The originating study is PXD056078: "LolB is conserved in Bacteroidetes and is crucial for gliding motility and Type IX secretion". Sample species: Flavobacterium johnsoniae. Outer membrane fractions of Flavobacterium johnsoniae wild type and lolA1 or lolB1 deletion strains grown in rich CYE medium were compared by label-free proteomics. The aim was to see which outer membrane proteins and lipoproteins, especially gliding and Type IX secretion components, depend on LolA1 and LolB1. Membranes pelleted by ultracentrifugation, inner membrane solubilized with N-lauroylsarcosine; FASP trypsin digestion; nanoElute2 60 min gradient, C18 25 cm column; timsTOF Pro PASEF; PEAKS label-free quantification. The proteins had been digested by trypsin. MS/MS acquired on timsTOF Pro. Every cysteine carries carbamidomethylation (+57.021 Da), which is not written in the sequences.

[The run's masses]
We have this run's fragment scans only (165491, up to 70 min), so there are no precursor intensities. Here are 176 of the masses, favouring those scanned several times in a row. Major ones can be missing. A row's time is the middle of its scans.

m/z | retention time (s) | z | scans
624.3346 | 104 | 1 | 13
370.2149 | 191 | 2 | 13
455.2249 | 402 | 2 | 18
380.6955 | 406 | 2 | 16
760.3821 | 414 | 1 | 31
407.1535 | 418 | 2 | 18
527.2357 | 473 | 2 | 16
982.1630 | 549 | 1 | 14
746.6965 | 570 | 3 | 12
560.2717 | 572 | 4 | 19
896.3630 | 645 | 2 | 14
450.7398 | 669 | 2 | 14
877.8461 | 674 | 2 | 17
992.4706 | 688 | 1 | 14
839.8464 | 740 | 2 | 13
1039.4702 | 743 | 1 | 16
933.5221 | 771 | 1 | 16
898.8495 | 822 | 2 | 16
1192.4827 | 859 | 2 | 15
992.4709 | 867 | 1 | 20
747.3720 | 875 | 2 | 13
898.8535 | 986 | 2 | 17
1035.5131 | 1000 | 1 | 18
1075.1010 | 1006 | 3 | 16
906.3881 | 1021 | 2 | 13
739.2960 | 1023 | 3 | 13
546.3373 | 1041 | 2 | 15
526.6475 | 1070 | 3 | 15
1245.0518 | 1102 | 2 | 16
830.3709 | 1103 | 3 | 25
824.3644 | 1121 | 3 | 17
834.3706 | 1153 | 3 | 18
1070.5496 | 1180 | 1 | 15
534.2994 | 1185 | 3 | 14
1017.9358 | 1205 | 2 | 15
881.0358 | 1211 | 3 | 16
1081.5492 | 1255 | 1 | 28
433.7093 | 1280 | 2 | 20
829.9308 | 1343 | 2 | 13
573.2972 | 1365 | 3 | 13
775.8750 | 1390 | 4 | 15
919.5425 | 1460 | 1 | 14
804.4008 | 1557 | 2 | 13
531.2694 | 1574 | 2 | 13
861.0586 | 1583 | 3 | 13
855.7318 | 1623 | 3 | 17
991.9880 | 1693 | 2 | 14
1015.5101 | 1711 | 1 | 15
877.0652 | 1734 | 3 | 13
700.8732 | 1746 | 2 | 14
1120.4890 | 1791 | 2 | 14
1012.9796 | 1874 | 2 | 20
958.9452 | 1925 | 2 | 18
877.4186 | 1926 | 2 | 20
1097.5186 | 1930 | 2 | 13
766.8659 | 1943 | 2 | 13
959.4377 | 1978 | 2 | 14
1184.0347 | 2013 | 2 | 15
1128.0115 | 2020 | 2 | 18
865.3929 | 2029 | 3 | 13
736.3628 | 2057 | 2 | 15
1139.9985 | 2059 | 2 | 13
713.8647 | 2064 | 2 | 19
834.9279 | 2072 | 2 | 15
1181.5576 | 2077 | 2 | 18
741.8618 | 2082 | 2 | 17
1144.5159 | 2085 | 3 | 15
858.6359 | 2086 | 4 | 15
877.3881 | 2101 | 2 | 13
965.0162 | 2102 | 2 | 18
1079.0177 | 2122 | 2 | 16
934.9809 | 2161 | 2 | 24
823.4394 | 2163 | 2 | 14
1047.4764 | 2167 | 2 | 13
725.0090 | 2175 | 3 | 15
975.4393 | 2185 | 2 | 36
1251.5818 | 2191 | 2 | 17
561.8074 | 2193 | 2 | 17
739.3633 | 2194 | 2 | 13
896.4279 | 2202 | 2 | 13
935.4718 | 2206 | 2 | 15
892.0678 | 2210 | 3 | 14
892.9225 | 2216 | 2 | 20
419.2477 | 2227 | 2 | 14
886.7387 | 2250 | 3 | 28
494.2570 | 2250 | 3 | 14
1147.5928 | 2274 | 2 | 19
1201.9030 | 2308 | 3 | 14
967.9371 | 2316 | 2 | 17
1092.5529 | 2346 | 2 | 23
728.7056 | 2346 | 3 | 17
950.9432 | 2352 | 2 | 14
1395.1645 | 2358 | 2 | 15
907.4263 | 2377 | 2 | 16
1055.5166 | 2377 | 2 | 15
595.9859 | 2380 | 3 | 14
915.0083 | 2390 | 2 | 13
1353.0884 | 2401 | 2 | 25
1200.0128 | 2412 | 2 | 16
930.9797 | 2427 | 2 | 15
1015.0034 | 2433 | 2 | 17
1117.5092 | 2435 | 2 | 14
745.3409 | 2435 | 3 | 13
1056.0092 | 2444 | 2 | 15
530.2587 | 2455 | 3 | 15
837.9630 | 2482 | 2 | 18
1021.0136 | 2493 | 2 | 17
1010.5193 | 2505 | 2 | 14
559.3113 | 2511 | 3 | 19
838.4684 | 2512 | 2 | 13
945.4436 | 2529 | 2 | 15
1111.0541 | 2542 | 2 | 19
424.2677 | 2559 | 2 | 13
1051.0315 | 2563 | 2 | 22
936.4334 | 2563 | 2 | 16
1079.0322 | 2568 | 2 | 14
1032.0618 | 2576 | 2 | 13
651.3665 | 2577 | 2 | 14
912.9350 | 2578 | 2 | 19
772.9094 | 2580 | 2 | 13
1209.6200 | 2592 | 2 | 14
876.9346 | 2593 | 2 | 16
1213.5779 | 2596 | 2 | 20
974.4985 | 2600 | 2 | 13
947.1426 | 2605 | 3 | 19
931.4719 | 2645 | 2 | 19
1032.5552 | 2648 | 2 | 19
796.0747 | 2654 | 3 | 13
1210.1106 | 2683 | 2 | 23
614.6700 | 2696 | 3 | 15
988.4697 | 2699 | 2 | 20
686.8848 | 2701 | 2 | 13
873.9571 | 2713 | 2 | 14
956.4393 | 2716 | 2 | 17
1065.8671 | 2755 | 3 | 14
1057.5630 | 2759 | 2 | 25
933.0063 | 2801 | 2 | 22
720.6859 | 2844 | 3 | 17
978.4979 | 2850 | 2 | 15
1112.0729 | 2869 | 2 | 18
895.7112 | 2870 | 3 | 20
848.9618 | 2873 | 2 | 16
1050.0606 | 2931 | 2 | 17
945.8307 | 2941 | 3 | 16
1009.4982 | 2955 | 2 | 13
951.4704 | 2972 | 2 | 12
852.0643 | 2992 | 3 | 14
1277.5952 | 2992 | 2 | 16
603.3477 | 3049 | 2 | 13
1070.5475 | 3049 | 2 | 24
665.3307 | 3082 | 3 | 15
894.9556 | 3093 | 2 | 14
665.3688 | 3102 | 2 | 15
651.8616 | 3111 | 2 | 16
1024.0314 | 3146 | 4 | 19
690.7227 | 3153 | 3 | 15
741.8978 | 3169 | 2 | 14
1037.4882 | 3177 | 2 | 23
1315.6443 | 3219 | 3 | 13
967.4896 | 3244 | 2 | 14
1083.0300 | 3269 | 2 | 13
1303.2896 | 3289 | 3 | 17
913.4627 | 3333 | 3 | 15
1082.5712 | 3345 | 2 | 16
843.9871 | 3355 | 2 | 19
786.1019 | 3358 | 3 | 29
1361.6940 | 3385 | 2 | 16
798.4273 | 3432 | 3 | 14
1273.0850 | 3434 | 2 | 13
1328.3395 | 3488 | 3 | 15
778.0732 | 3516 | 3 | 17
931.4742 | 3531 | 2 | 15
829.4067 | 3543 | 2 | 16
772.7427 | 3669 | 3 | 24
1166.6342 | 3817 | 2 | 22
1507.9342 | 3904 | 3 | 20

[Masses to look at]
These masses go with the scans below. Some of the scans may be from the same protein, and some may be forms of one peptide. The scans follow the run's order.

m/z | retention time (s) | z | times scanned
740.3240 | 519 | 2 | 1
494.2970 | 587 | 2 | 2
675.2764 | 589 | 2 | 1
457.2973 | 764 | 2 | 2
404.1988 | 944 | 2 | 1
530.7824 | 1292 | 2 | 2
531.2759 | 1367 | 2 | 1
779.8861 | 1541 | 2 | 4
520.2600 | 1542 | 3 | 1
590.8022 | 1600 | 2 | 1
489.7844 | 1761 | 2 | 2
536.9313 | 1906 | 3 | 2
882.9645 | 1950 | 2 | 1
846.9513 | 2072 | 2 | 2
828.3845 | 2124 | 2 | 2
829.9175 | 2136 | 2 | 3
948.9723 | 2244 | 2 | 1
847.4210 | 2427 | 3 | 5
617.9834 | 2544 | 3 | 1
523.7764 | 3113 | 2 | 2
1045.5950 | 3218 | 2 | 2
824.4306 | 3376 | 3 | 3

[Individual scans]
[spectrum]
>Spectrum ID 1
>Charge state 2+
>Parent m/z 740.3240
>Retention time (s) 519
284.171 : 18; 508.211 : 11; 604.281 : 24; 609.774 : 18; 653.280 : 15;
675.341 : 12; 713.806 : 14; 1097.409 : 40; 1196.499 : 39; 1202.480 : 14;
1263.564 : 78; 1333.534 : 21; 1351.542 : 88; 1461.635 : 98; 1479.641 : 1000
What each peak is: 284.171 is y2+, 508.211 is b5+, 675.341 is y5+, 1097.409 is b9+, 1263.564 is y10+, 1333.534 is b11+, 1479.641 is precursor+
Call: SEGPHCHYEVHK (0.90)
Protein: Peptidase family M23 (SAMN05444388_113100, A0A1M6S391)

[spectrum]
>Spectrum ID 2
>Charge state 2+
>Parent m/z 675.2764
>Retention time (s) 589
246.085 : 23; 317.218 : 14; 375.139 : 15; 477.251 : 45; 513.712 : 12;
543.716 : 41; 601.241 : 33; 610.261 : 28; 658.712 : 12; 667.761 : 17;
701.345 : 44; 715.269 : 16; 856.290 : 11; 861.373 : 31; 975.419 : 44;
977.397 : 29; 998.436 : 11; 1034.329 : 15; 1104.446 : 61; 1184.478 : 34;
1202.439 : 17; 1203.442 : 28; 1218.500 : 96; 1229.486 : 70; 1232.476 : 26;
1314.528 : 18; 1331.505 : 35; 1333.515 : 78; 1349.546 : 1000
What each peak is: 317.218 is y3+, 375.139 is b3+, 477.251 is y4+, 601.241 is y10-NH3++, 701.345 is y6+, 861.373 is y7+, 975.419 is y8+, 1104.446 is y9+, 1203.442 is b10+, 1218.500 is y10+, 1349.546 is precursor+
Call: MNENCSHCGLK (0.99)
Protein: DUF983 domain-containing protein (SAMN05444388_10137, A0A1M6RZV6)

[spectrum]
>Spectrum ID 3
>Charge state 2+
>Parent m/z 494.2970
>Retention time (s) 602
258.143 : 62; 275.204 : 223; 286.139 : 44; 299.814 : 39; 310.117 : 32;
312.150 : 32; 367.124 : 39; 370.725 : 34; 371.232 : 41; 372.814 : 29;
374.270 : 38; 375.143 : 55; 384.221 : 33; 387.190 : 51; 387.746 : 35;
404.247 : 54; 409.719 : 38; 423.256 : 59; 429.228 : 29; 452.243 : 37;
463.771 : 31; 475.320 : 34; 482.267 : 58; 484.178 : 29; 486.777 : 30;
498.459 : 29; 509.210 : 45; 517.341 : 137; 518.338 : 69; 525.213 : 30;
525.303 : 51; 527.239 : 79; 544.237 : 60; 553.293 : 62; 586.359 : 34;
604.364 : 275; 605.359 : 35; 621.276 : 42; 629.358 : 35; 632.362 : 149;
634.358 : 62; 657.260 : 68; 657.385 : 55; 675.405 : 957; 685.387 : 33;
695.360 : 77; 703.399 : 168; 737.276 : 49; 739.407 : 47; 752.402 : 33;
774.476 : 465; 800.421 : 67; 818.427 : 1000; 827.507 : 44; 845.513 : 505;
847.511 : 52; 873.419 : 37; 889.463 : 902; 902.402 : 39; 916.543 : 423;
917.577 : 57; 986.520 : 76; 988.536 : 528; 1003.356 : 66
What each peak is: 275.204 is y2+, 374.270 is y3+, 384.221 is b5+, 387.746 is y7++, 423.256 is y8++, 475.320 is y4+, 586.359 is y5-H2O+, 604.364 is y5+, 657.385 is y6-H2O+, 675.405 is y6+, 695.360 is b8-H2O+, 774.476 is y7+, 827.507 is y8-H2O+, 845.513 is y8+, 916.543 is y9+
Call: AAAVAETVKK (0.99)
Protein: MscS family membrane protein (SAMN05444388_104385, A0A1M5N299)
Likely interfering peptide: VADADIEKK [z=2] - 286.139 is b3+, 404.247 is y3+, 632.362 is y5+, 703.399 is y6+, 818.427 is y7+, 889.463 is y8+

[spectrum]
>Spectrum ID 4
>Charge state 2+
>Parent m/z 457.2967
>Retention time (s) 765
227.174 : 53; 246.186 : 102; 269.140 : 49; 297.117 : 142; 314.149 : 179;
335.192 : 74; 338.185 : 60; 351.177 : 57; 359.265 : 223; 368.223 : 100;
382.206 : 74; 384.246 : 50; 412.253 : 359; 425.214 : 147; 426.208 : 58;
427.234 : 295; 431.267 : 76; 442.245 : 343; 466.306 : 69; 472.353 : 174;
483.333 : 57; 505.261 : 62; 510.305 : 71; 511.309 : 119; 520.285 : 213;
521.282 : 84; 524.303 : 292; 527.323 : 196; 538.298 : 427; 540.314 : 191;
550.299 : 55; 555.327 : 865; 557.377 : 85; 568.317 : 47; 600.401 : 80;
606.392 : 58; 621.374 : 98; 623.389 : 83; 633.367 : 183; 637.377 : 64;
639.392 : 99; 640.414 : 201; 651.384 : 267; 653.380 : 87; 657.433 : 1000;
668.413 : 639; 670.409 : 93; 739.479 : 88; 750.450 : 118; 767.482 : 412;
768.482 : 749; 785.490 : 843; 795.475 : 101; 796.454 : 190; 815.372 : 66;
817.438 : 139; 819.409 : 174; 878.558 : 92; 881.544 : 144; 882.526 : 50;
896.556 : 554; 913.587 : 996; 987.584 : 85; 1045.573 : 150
What each peak is: 246.186 is y2+, 314.149 is internal-QGQ, 359.265 is y3+, 384.246 is b7++, 425.214 is b4-NH3+, 427.234 is internal-QGQI, 442.245 is b4+, 472.353 is y4+, 538.298 is b5-NH3+, 555.327 is b5+, 600.401 is y5+, 640.414 is y6-NH3+, 651.384 is b6-NH3+, 657.433 is y6+, 668.413 is b6+, 750.450 is b7-NH3+, 767.482 is b7+, 785.490 is y7+, 913.587 is precursor+
Call: KQGQILVK (0.99)
Protein: DUF4294 domain-containing protein (SAMN05444388_1212, A0A1M5VXC2)

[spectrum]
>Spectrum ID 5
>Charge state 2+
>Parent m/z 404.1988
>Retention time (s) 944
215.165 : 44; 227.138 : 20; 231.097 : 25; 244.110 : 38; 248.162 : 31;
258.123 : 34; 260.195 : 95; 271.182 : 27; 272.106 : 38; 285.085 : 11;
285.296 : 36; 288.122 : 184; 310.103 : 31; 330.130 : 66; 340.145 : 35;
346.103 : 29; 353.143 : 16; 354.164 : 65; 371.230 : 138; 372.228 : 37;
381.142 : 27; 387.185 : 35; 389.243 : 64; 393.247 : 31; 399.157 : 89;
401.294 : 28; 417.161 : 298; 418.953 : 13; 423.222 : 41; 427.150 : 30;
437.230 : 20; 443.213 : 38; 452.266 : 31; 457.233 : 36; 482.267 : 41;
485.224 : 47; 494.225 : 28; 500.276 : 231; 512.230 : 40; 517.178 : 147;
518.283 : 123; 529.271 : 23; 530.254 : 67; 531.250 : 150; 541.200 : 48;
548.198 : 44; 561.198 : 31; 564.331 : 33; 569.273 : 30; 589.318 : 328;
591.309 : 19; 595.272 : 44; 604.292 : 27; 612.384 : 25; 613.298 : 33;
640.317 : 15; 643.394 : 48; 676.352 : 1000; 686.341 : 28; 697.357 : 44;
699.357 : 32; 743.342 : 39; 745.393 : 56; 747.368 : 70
What each peak is: 260.195 is y2+, 272.106 is b3-H2O+, 330.130 is internal-AEE, 371.230 is y3-H2O+, 389.243 is y3+, 417.161 is internal-SAEE, 443.213 is internal-AEEL, 500.276 is y4-H2O+, 518.283 is y4+, 548.198 is b5+, 589.318 is y5+, 676.352 is y6+
Call: MSAEELK (0.99)
Protein: DUF4294 domain-containing protein (SAMN05444388_1212, A0A1M5VXC2)

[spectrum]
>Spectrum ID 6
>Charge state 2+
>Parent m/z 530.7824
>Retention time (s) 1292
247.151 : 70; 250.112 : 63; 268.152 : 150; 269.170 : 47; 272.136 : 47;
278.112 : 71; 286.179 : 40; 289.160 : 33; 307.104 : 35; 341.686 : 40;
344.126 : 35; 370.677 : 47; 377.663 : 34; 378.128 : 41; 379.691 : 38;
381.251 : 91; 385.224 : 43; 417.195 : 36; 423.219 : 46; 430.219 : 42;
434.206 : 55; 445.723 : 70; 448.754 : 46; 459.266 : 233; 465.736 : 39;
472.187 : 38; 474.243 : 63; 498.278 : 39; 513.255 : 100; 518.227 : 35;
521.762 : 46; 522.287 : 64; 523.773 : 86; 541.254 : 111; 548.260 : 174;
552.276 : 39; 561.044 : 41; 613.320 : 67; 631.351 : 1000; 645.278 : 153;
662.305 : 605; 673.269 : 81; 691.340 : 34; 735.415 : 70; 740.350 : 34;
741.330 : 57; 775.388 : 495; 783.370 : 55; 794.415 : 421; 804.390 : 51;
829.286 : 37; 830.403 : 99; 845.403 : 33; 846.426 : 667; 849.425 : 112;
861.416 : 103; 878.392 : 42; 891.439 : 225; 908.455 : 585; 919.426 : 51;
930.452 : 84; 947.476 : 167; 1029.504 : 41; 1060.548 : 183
What each peak is: 286.179 is b3+, 381.251 is b4-H2O+, 417.195 is y4-NH3+, 474.243 is y9++, 548.260 is y5+, 645.278 is y6-NH3+, 662.305 is y6+, 775.388 is y7+, 846.426 is y8+, 930.452 is y9-NH3+, 947.476 is y9+
Call: LTALNNGMAR (0.99)
Protein: DUF4294 domain-containing protein (SAMN05444388_1212, A0A1M5VXC2)

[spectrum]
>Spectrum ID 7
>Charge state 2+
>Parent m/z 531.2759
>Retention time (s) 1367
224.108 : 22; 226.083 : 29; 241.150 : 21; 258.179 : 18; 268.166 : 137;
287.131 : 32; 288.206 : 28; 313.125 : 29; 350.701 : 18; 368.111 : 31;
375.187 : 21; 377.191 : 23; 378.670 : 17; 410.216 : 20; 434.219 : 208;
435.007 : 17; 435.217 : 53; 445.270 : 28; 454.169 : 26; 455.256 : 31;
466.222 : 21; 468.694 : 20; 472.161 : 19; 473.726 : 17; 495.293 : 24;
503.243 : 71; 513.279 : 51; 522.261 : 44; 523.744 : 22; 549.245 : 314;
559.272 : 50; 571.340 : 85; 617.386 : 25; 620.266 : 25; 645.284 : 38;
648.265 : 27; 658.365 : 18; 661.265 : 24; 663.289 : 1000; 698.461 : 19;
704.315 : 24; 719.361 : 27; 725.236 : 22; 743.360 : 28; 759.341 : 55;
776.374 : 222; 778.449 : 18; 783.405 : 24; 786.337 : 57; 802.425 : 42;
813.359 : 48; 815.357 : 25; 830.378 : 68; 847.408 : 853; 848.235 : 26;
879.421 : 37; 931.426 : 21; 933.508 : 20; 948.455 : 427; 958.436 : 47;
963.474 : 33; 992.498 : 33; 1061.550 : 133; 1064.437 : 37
Compared with scan 6, this peptide measures about 0.99 Da heavier. Moved by the same mass: scan 6's y5+ to 549.245, y6+ to 663.289, y7+ to 776.374, y8+ to 847.408, y9+ to 948.455.
What each peak is: 258.179 is a3+, 268.166 is b3-H2O+, 377.191 is y3+, 434.219 is y4+, 466.222 is y9-NH3++, 495.293 is b5-H2O+, 549.245 is y5+, 663.289 is y6+, 759.341 is y7-NH3+, 776.374 is y7+, 830.378 is y8-NH3+, 847.408 is y8+, 931.426 is y9-NH3+, 948.455 is y9+
Call: LTALNN[+0.9840]GMAR (0.99)
Protein: DUF4294 domain-containing protein (SAMN05444388_1212, A0A1M5VXC2)

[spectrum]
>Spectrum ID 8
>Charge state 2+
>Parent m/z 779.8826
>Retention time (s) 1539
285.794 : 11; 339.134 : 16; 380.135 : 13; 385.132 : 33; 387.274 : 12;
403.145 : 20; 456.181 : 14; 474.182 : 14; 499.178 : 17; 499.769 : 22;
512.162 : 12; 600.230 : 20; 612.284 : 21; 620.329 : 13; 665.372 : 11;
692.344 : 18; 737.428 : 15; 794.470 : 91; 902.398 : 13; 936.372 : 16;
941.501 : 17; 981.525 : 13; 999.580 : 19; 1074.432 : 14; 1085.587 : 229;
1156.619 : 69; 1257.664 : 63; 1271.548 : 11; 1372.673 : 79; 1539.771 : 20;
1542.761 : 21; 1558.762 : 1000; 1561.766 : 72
What each peak is: 385.132 is b4-H2O+, 387.274 is y3+, 403.145 is b4+, 456.181 is b5-H2O+, 474.182 is b5+, 600.230 is b7-H2O+, 620.329 is y12-H2O++, 737.428 is y6+, 794.470 is y7+, 936.372 is b10+, 981.525 is y9-NH3+, 1085.587 is y10+, 1156.619 is y11+, 1257.664 is y12+, 1271.548 is b13+, 1372.673 is y13+, 1558.762 is precursor+
Call: ADDTASGFGNHVVIR (0.99)
Protein: Peptidase family M23 (SAMN05444388_113100, A0A1M6S391)

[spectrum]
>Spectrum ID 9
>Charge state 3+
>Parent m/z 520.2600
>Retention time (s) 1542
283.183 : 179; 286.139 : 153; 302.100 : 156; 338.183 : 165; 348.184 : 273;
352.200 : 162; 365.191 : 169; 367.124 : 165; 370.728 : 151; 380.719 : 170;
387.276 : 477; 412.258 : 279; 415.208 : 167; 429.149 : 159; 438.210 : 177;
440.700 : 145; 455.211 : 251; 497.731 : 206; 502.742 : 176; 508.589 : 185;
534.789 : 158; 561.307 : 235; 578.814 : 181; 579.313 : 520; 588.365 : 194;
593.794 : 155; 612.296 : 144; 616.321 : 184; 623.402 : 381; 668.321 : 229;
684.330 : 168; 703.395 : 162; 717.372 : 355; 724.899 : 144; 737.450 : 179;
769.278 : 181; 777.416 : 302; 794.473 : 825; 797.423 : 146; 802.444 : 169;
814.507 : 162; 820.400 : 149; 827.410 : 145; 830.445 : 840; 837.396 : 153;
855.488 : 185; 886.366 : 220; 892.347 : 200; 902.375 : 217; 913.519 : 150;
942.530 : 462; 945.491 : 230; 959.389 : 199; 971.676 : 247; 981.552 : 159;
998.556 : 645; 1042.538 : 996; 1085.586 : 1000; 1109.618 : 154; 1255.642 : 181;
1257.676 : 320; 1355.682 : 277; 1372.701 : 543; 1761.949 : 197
Same neutral mass as scan 8, in a different charge state and at about the same time. Recurring here: that scan's y3+, y7+, y10+, y12+ and y13+.
What each peak is: 302.100 is b3+, 387.276 is y3+, 534.789 is y10-NH3++, 578.814 is y11++, 623.402 is y5+, 684.330 is b14-NH3++, 737.450 is y6+, 794.473 is y7+, 998.556 is y9+, 1085.586 is y10+, 1257.676 is y12+, 1355.682 is y13-NH3+, 1372.701 is y13+
Call: ADDTASGFGNHVVIR (0.99)
Protein: Peptidase family M23 (SAMN05444388_113100, A0A1M6S391)

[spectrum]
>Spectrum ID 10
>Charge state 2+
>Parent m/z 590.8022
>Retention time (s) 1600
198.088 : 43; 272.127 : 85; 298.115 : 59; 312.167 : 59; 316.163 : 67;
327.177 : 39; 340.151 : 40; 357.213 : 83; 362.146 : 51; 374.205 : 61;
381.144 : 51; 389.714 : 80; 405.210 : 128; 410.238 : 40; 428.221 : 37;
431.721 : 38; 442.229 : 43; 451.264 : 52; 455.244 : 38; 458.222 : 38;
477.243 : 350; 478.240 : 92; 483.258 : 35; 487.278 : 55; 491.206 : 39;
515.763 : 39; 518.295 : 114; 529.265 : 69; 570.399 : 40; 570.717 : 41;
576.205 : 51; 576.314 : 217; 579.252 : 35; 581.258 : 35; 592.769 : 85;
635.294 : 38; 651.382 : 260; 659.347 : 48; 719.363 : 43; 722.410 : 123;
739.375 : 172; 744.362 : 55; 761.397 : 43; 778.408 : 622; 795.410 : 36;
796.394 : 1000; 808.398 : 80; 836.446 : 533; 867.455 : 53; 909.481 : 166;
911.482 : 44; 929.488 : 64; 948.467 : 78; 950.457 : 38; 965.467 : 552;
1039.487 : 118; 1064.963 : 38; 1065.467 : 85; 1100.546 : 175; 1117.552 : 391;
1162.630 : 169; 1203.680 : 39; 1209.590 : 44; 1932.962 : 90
What each peak is: 272.127 is b3+, 316.163 is y3-NH3+, 442.229 is b5+, 455.244 is y9++, 477.243 is y5+, 576.314 is y6+, 739.375 is y7+, 761.397 is b8+, 796.394 is y8+, 909.481 is y9+
Call: GDVIGYVGSTGR (0.99)
Protein: Peptidase family M23 (SAMN05444388_113100, A0A1M6S391)
Likely interfering peptide: TIENATVIYR [z=2] - 451.264 is y3+, 458.222 is b4+, 529.265 is b5+, 651.382 is y5+

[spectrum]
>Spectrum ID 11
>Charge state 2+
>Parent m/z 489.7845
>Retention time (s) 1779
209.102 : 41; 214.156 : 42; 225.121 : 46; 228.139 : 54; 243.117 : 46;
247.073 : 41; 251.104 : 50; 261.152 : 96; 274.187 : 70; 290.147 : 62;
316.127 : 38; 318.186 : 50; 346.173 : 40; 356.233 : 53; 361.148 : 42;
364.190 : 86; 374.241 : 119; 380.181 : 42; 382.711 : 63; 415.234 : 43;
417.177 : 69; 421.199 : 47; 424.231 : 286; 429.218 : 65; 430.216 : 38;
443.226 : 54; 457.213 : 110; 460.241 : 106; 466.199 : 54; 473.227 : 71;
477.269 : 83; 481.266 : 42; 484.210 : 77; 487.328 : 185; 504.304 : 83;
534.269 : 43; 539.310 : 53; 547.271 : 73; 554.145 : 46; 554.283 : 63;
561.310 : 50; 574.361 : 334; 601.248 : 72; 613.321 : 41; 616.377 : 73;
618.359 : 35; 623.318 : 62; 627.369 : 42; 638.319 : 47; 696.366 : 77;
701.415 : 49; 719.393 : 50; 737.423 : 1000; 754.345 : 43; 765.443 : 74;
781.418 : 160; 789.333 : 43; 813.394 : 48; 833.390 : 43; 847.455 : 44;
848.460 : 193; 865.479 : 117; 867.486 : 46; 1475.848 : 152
What each peak is: 214.156 is a2+, 225.121 is b2-NH3+, 251.104 is internal-YS, 261.152 is y2+, 356.233 is y3-H2O+, 364.190 is internal-YSI, 374.241 is y3+, 424.231 is y7-H2O++, 477.269 is internal-YSIL, 481.266 is precursor-NH3++, 487.328 is y4+, 574.361 is y5+, 737.423 is y6+, 847.455 is y7-H2O+, 848.460 is y7-NH3+, 865.479 is y7+
Call: LQYSILNK (0.99)
Protein: Peptidase family M23 (SAMN05444388_113100, A0A1M6S391)

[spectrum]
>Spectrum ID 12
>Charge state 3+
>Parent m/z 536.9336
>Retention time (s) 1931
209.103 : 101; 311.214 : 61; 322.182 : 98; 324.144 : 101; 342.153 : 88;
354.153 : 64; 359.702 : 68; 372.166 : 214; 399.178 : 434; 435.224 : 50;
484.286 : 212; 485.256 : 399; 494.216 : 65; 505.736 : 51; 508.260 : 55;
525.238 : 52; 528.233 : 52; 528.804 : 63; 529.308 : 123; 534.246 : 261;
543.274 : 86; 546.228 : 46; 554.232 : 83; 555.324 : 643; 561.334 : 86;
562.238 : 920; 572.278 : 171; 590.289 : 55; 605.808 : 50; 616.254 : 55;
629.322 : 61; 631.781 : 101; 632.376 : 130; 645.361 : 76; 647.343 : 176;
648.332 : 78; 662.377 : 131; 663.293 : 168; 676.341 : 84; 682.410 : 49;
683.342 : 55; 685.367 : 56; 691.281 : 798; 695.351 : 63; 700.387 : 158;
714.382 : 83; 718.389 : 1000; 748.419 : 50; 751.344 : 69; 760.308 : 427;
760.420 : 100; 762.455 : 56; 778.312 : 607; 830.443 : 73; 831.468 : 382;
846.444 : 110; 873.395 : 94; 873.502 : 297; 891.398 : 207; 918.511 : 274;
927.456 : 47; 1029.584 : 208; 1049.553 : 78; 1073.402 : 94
What each peak is: 209.103 is internal-AH, 324.144 is b3-H2O+, 342.153 is b3+, 359.702 is y6++, 372.166 is internal-YAH, 399.178 is b4+, 435.224 is internal-SLYA, 484.286 is y4+, 534.246 is a5+, 555.324 is y5+, 562.238 is b5+, 605.808 is y10++, 631.781 is b11++, 691.281 is b6+, 700.387 is y6-H2O+, 718.389 is y6+, 760.308 is b7-H2O+, 778.312 is b7+, 831.468 is y7+, 873.395 is b8-H2O+, 891.398 is b8+, 918.511 is y8+
Call: HGFGYESLYAHLSK (0.99)
Protein: Peptidase family M23 (SAMN05444388_113100, A0A1M6S391)

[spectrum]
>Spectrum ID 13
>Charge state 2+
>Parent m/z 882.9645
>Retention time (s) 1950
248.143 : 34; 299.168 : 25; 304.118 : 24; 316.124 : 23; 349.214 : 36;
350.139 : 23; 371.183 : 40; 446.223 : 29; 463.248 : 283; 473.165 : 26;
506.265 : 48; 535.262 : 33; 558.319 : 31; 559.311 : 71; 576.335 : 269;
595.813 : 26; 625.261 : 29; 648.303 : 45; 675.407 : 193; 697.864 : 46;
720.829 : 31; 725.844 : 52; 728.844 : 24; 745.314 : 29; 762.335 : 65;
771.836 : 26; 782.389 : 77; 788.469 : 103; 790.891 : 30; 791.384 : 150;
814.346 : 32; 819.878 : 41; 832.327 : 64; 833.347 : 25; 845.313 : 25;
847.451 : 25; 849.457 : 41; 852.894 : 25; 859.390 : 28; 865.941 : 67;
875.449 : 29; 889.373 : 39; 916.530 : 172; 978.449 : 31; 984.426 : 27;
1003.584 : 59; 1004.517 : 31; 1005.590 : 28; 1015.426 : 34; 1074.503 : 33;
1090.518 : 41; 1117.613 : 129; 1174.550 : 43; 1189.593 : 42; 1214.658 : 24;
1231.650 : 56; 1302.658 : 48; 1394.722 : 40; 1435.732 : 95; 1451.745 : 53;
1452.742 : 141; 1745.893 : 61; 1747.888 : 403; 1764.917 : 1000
What each peak is: 316.124 is internal-NNS, 349.214 is y3+, 446.223 is y4-NH3+, 463.248 is y4+, 558.319 is y5-H2O+, 559.311 is y10++, 576.335 is y5+, 648.303 is b6+, 675.407 is y6+, 697.864 is y12++, 745.314 is b7-NH3+, 762.335 is b7+, 782.389 is y14-NH3++, 790.891 is y14++, 847.451 is y15++, 916.530 is y8+, 1003.584 is y9+, 1090.518 is b10+, 1117.613 is y10+, 1189.593 is b11+, 1214.658 is y11-NH3+, 1231.650 is y11+, 1302.658 is b12+, 1394.722 is y12+, 1451.745 is y13+, 1764.917 is precursor+
Call: ALEGYNNSQLVLNTTK (0.99)
Protein: Peptidase family M23 (SAMN05444388_113100, A0A1M6S391)

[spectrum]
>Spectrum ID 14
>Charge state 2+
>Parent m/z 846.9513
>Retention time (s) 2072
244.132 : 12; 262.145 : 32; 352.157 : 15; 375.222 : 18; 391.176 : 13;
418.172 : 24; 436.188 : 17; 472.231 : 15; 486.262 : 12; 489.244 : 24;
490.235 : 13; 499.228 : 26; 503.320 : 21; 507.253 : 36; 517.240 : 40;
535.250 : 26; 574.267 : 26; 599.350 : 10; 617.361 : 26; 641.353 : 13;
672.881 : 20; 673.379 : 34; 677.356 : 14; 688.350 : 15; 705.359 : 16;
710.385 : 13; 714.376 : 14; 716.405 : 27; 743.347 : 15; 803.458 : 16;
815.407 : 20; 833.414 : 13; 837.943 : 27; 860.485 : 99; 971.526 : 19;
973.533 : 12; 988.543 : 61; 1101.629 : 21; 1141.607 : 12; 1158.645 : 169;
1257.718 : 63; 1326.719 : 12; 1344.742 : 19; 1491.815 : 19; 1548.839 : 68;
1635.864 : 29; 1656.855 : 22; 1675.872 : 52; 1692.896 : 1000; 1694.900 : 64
What each peak is: none made
Call: no reliable match

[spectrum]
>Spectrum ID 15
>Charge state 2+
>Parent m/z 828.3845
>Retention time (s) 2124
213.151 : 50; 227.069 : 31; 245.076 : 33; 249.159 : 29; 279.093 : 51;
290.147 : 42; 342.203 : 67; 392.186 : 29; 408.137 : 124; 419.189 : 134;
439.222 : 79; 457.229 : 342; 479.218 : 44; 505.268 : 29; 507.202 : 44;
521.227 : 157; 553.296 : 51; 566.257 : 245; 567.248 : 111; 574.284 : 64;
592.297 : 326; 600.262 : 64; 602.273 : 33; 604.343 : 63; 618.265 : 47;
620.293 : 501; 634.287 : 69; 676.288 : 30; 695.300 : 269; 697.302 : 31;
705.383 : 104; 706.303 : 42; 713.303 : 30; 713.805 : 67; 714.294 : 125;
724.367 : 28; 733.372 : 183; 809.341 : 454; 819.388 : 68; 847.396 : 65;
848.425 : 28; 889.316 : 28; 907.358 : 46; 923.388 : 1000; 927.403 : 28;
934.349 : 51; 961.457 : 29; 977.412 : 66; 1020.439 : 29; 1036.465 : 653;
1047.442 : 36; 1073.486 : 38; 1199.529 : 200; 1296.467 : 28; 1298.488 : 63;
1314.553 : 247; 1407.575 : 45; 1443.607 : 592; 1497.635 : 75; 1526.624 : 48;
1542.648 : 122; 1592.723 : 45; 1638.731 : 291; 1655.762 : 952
What each peak is: 245.076 is internal-ED, 290.147 is y2+, 342.203 is b3+, 408.137 is internal-EDY, 419.189 is y3+, 439.222 is b4-H2O+, 457.229 is b4+, 521.227 is internal-EDYL, 566.257 is y4+, 592.297 is a5+, 600.262 is y9++, 602.273 is b5-H2O+, 620.293 is b5+, 695.300 is y5+, 705.383 is a6+, 713.303 is y11-H2O++, 713.805 is y11-NH3++, 733.372 is b6+, 809.341 is y6+, 819.388 is precursor-H2O++, 923.388 is y7+, 961.457 is b8+, 1036.465 is y8+, 1073.486 is b9-NH3+, 1199.529 is y9+, 1314.553 is y10+, 1443.607 is y11+, 1542.648 is y12+, 1655.762 is precursor+
Call: IVEDYLNNEFEDR (0.99)
Protein: DUF4294 domain-containing protein (SAMN05444388_1212, A0A1M5VXC2)

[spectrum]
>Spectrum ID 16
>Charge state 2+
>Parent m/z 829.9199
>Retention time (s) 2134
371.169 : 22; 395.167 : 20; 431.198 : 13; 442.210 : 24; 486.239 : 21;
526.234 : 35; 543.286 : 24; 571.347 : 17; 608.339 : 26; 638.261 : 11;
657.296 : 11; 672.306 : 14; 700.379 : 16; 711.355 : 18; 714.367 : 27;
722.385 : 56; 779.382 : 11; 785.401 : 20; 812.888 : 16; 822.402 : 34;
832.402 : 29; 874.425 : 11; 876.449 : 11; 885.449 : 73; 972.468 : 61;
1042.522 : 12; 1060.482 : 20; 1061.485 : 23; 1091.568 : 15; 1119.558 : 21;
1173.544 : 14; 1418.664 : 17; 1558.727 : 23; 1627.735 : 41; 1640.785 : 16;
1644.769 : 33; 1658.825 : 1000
What each peak is: 714.367 is b6+, 785.401 is b7+, 874.425 is y8+, 1060.482 is y10+, 1061.485 is y10+ M+1, 1658.825 is precursor+
Call: KLDEIDAAADALEER (0.90)
Protein: Peptidase family M23 (SAMN05444388_113100, A0A1M6S391)

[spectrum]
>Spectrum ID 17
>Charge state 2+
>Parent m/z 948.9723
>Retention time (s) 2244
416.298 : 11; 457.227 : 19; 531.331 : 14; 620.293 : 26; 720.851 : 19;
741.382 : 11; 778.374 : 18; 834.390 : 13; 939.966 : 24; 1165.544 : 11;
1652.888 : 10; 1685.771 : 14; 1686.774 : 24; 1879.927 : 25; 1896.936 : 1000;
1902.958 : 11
Against scan 15, this peptide measures about 241.18 Da heavier. The peaks in common include scan 15's b4+ and b5+. Moved by the same mass, divided by the ion's charge: that scan's y2+ to 531.331 (y4+ here), y9++ to 720.851 (y11++ here).
What each peak is: 416.298 is y3+, 457.227 is b4+, 531.331 is y4+, 620.293 is b5+, 720.851 is y11++, 778.374 is y12++, 834.390 is y13-NH3++, 939.966 is precursor-H2O++, 1896.936 is precursor+
Call: IVEDYLNNEFEDRLK (0.90)
Protein: DUF4294 domain-containing protein (SAMN05444388_1212, A0A1M5VXC2)

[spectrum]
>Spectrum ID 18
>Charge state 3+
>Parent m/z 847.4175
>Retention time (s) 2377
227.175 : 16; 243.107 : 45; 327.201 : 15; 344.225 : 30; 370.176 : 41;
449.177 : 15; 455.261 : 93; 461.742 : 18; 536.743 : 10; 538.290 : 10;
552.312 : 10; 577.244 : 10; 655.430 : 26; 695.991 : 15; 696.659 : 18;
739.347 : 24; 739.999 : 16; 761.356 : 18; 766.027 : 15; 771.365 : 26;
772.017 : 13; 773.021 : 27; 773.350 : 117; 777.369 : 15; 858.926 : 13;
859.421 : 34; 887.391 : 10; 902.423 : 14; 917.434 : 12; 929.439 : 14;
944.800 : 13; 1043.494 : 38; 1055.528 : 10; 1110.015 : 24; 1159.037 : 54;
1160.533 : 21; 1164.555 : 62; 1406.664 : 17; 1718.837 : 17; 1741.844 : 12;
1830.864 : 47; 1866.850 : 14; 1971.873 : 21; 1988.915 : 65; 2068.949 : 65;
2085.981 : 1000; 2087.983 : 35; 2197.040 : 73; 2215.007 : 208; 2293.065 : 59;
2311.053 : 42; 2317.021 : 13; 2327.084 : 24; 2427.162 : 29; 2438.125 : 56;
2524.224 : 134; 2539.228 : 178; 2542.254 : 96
What each peak is: 243.107 is internal-NQ, 327.201 is b3+, 455.261 is b4+, 552.312 is b5+, 771.365 is y6+, 858.926 is y14++, 902.423 is y7+, 1043.494 is y18++, 1164.555 is y20++, 1406.664 is y11+, 1830.864 is y15+, 1971.873 is y17-NH3+, 1988.915 is y17+, 2068.949 is y18-NH3+, 2085.981 is y18+, 2197.040 is y19-NH3+, 2311.053 is y20-NH3+, 2427.162 is y21+
Call: LVNQPSANPVNYNNLMTHWEAK (0.90)
Protein: DUF4294 domain-containing protein (SAMN05444388_1212, A0A1M5VXC2)

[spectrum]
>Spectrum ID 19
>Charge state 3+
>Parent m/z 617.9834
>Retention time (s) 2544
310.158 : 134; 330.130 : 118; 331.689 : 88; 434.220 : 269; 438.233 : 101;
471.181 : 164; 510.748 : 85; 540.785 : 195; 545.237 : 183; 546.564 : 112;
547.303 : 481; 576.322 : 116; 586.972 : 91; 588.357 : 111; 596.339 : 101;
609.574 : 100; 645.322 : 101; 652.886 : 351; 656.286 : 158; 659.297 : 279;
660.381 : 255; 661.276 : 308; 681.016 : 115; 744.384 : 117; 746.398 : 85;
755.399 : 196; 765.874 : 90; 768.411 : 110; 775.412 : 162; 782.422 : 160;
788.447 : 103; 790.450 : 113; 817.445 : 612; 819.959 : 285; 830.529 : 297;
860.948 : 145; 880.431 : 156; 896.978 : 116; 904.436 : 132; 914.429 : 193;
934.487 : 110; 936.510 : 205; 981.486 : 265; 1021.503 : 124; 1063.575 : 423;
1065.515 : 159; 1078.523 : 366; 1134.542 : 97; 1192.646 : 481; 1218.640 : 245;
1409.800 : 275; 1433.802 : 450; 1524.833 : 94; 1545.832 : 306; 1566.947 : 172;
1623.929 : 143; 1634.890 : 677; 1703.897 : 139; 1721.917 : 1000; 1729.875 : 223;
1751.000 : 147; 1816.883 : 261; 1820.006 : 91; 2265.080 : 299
What each peak is: 330.130 is internal-AEE, 434.220 is y3+, 547.303 is y4+, 596.339 is y9++, 652.886 is y10++, 660.381 is y5+, 661.276 is b6+, 788.447 is y6+, 817.445 is y13++, 860.948 is y14++, 1063.575 is y8+, 1433.802 is y11+, 1545.832 is y12-NH3+, 1703.897 is y14-NH3+
Call: MSAEELKQFQILQMR (0.99)
Protein: DUF4294 domain-containing protein (SAMN05444388_1212, A0A1M5VXC2)

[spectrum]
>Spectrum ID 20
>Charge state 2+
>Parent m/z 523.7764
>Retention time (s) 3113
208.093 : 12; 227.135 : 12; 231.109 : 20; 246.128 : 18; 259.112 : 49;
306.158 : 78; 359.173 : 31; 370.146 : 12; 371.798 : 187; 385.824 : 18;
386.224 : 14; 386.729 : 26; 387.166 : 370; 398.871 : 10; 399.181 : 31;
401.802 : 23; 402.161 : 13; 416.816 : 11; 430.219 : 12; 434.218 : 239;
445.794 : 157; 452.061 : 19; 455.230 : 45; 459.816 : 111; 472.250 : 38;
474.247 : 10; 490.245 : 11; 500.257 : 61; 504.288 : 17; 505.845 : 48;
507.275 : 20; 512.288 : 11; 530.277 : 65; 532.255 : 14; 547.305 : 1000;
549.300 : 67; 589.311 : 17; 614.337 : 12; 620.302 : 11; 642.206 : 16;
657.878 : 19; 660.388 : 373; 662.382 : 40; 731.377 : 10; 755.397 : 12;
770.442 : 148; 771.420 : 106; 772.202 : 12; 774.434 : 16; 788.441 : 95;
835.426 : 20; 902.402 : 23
Against scan 19, the neutral mass is about 805.39 Da lighter. Shared peaks include that scan's y3+, y4+, y5+ and y6+.
What each peak is: 231.109 is a2+, 259.112 is b2+, 306.158 is y2+, 359.173 is a3+, 370.146 is b3-NH3+, 387.166 is b3+, 434.218 is y3+, 500.257 is b4+, 530.277 is y4-NH3+, 547.305 is y4+, 660.388 is y5+, 771.420 is y6-NH3+, 788.441 is y6+
Call: [-17.0265]-QFQILQMR (0.99)
Protein: DUF4294 domain-containing protein (SAMN05444388_1212, A0A1M5VXC2)

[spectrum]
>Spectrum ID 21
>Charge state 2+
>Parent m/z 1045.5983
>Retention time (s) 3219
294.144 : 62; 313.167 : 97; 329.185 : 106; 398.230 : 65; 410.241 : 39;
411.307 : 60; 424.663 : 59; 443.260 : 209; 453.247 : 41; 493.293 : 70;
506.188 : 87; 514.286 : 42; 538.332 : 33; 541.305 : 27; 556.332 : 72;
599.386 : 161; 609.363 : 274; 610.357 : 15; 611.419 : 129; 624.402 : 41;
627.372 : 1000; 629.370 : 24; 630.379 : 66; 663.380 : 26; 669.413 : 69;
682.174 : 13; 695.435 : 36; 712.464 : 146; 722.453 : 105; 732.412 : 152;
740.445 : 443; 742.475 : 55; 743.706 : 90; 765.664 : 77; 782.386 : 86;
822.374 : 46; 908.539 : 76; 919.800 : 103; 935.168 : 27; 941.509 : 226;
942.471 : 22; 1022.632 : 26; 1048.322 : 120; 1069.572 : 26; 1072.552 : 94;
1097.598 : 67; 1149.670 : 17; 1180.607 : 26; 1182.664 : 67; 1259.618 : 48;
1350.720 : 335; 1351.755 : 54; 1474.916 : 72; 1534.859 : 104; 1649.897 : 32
What each peak is: 410.241 is internal-PAIQ, 453.247 is internal-QPVQ, 538.332 is b5-H2O+, 556.332 is b5+, 609.363 is b6-H2O+, 627.372 is b6+, 722.453 is b7-H2O+, 732.412 is y13++, 740.445 is b7+, 908.539 is b9+, 941.509 is y8+, 1069.572 is y9+, 1149.670 is b11+, 1182.664 is y10+, 1350.720 is y12+, 1534.859 is y14+
Call: ESLLLAIPAIQPVQNENLK (0.90)
Protein: Peptidase family M23 (SAMN05444388_113100, A0A1M6S391)

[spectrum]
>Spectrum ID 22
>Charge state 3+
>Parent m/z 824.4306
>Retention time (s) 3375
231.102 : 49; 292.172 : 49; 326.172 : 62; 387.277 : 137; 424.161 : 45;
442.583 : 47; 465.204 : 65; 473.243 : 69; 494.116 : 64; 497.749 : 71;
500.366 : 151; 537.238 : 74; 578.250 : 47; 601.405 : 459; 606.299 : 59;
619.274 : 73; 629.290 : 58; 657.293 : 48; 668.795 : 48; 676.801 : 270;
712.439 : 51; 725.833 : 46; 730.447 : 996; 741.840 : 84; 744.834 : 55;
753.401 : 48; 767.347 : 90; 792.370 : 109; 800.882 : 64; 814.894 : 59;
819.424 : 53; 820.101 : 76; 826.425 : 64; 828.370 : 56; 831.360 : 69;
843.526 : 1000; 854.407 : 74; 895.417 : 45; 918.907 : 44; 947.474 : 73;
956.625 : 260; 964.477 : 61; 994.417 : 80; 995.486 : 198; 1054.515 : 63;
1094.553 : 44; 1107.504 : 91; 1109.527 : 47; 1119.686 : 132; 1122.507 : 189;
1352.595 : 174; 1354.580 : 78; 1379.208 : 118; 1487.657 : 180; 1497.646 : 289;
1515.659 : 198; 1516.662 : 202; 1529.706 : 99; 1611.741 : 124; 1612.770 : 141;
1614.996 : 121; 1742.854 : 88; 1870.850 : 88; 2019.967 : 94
What each peak is: 231.102 is b2+, 387.277 is y3+, 473.243 is internal-PFEV, 497.749 is b8++, 601.405 is y5+, 676.801 is b11++, 712.439 is y6-H2O+, 730.447 is y6+, 843.526 is y7+, 895.417 is b7+, 956.625 is y8+, 1119.686 is y9+, 1352.595 is b11+, 1497.646 is b12-H2O+, 1515.659 is b12+, 1516.662 is b12+ M+1, 1611.741 is b13-NH3+, 1870.850 is b15+
Call: TEYKPFEVNEDYLIETILVR (0.90)
Protein: DUF4294 domain-containing protein (SAMN05444388_1212, A0A1M5VXC2)

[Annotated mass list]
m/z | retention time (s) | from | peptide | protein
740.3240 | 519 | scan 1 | SEGPHCHYEVHK | Peptidase family M23 (A0A1M6S391)
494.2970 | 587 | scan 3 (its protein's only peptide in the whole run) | AAAVAETVKK | MscS family membrane protein (A0A1M5N299) (rests on one peptide)
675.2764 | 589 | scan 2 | MNENCSHCGLK | DUF983 domain-containing protein (A0A1M6RZV6)
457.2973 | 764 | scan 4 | KQGQILVK | DUF4294 domain-containing protein (A0A1M5VXC2)
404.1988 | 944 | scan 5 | MSAEELK | DUF4294 domain-containing protein (A0A1M5VXC2)
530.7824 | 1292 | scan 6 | LTALNNGMAR | DUF4294 domain-containing protein (A0A1M5VXC2)
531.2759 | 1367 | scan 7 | LTALNN[+0.9840]GMAR | DUF4294 domain-containing protein (A0A1M5VXC2)
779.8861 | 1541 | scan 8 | ADDTASGFGNHVVIR | Peptidase family M23 (A0A1M6S391)
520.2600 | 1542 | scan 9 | ADDTASGFGNHVVIR | Peptidase family M23 (A0A1M6S391)
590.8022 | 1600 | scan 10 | GDVIGYVGSTGR | Peptidase family M23 (A0A1M6S391)
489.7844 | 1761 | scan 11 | LQYSILNK | Peptidase family M23 (A0A1M6S391)
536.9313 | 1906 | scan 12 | HGFGYESLYAHLSK | Peptidase family M23 (A0A1M6S391)
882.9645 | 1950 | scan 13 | ALEGYNNSQLVLNTTK | Peptidase family M23 (A0A1M6S391)
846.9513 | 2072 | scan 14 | not assigned | -
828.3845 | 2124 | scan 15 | IVEDYLNNEFEDR | DUF4294 domain-containing protein (A0A1M5VXC2)
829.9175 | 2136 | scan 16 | KLDEIDAAADALEER | Peptidase family M23 (A0A1M6S391)
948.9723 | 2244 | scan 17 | IVEDYLNNEFEDRLK | DUF4294 domain-containing protein (A0A1M5VXC2)
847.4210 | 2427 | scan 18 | LVNQPSANPVNYNNLMTHWEAK | DUF4294 domain-containing protein (A0A1M5VXC2)
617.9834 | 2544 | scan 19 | MSAEELKQFQILQMR | DUF4294 domain-containing protein (A0A1M5VXC2)
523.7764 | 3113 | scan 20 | [-17.0265]-QFQILQMR | DUF4294 domain-containing protein (A0A1M5VXC2)
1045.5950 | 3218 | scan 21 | ESLLLAIPAIQPVQNENLK | Peptidase family M23 (A0A1M6S391)
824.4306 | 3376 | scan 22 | TEYKPFEVNEDYLIETILVR | DUF4294 domain-containing protein (A0A1M5VXC2)

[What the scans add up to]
- Scans 1, 8, 9, 10, 11, 12, 13, 16 and 21: 8 peptides of Peptidase family M23 (SAMN05444388_113100, A0A1M6S391). These scans cover residues 70-92, 123-138, 165-183, 227-255 and 267-290 of its 325 residues.
- Scans 4, 5, 6, 7, 15, 17, 18, 19, 20 and 22: 9 peptides of DUF4294 domain-containing protein (SAMN05444388_1212, A0A1M5VXC2). These scans cover residues 57-71, 86-95, 108-122, 127-134, 173-192 and 199-220 of its 227 residues.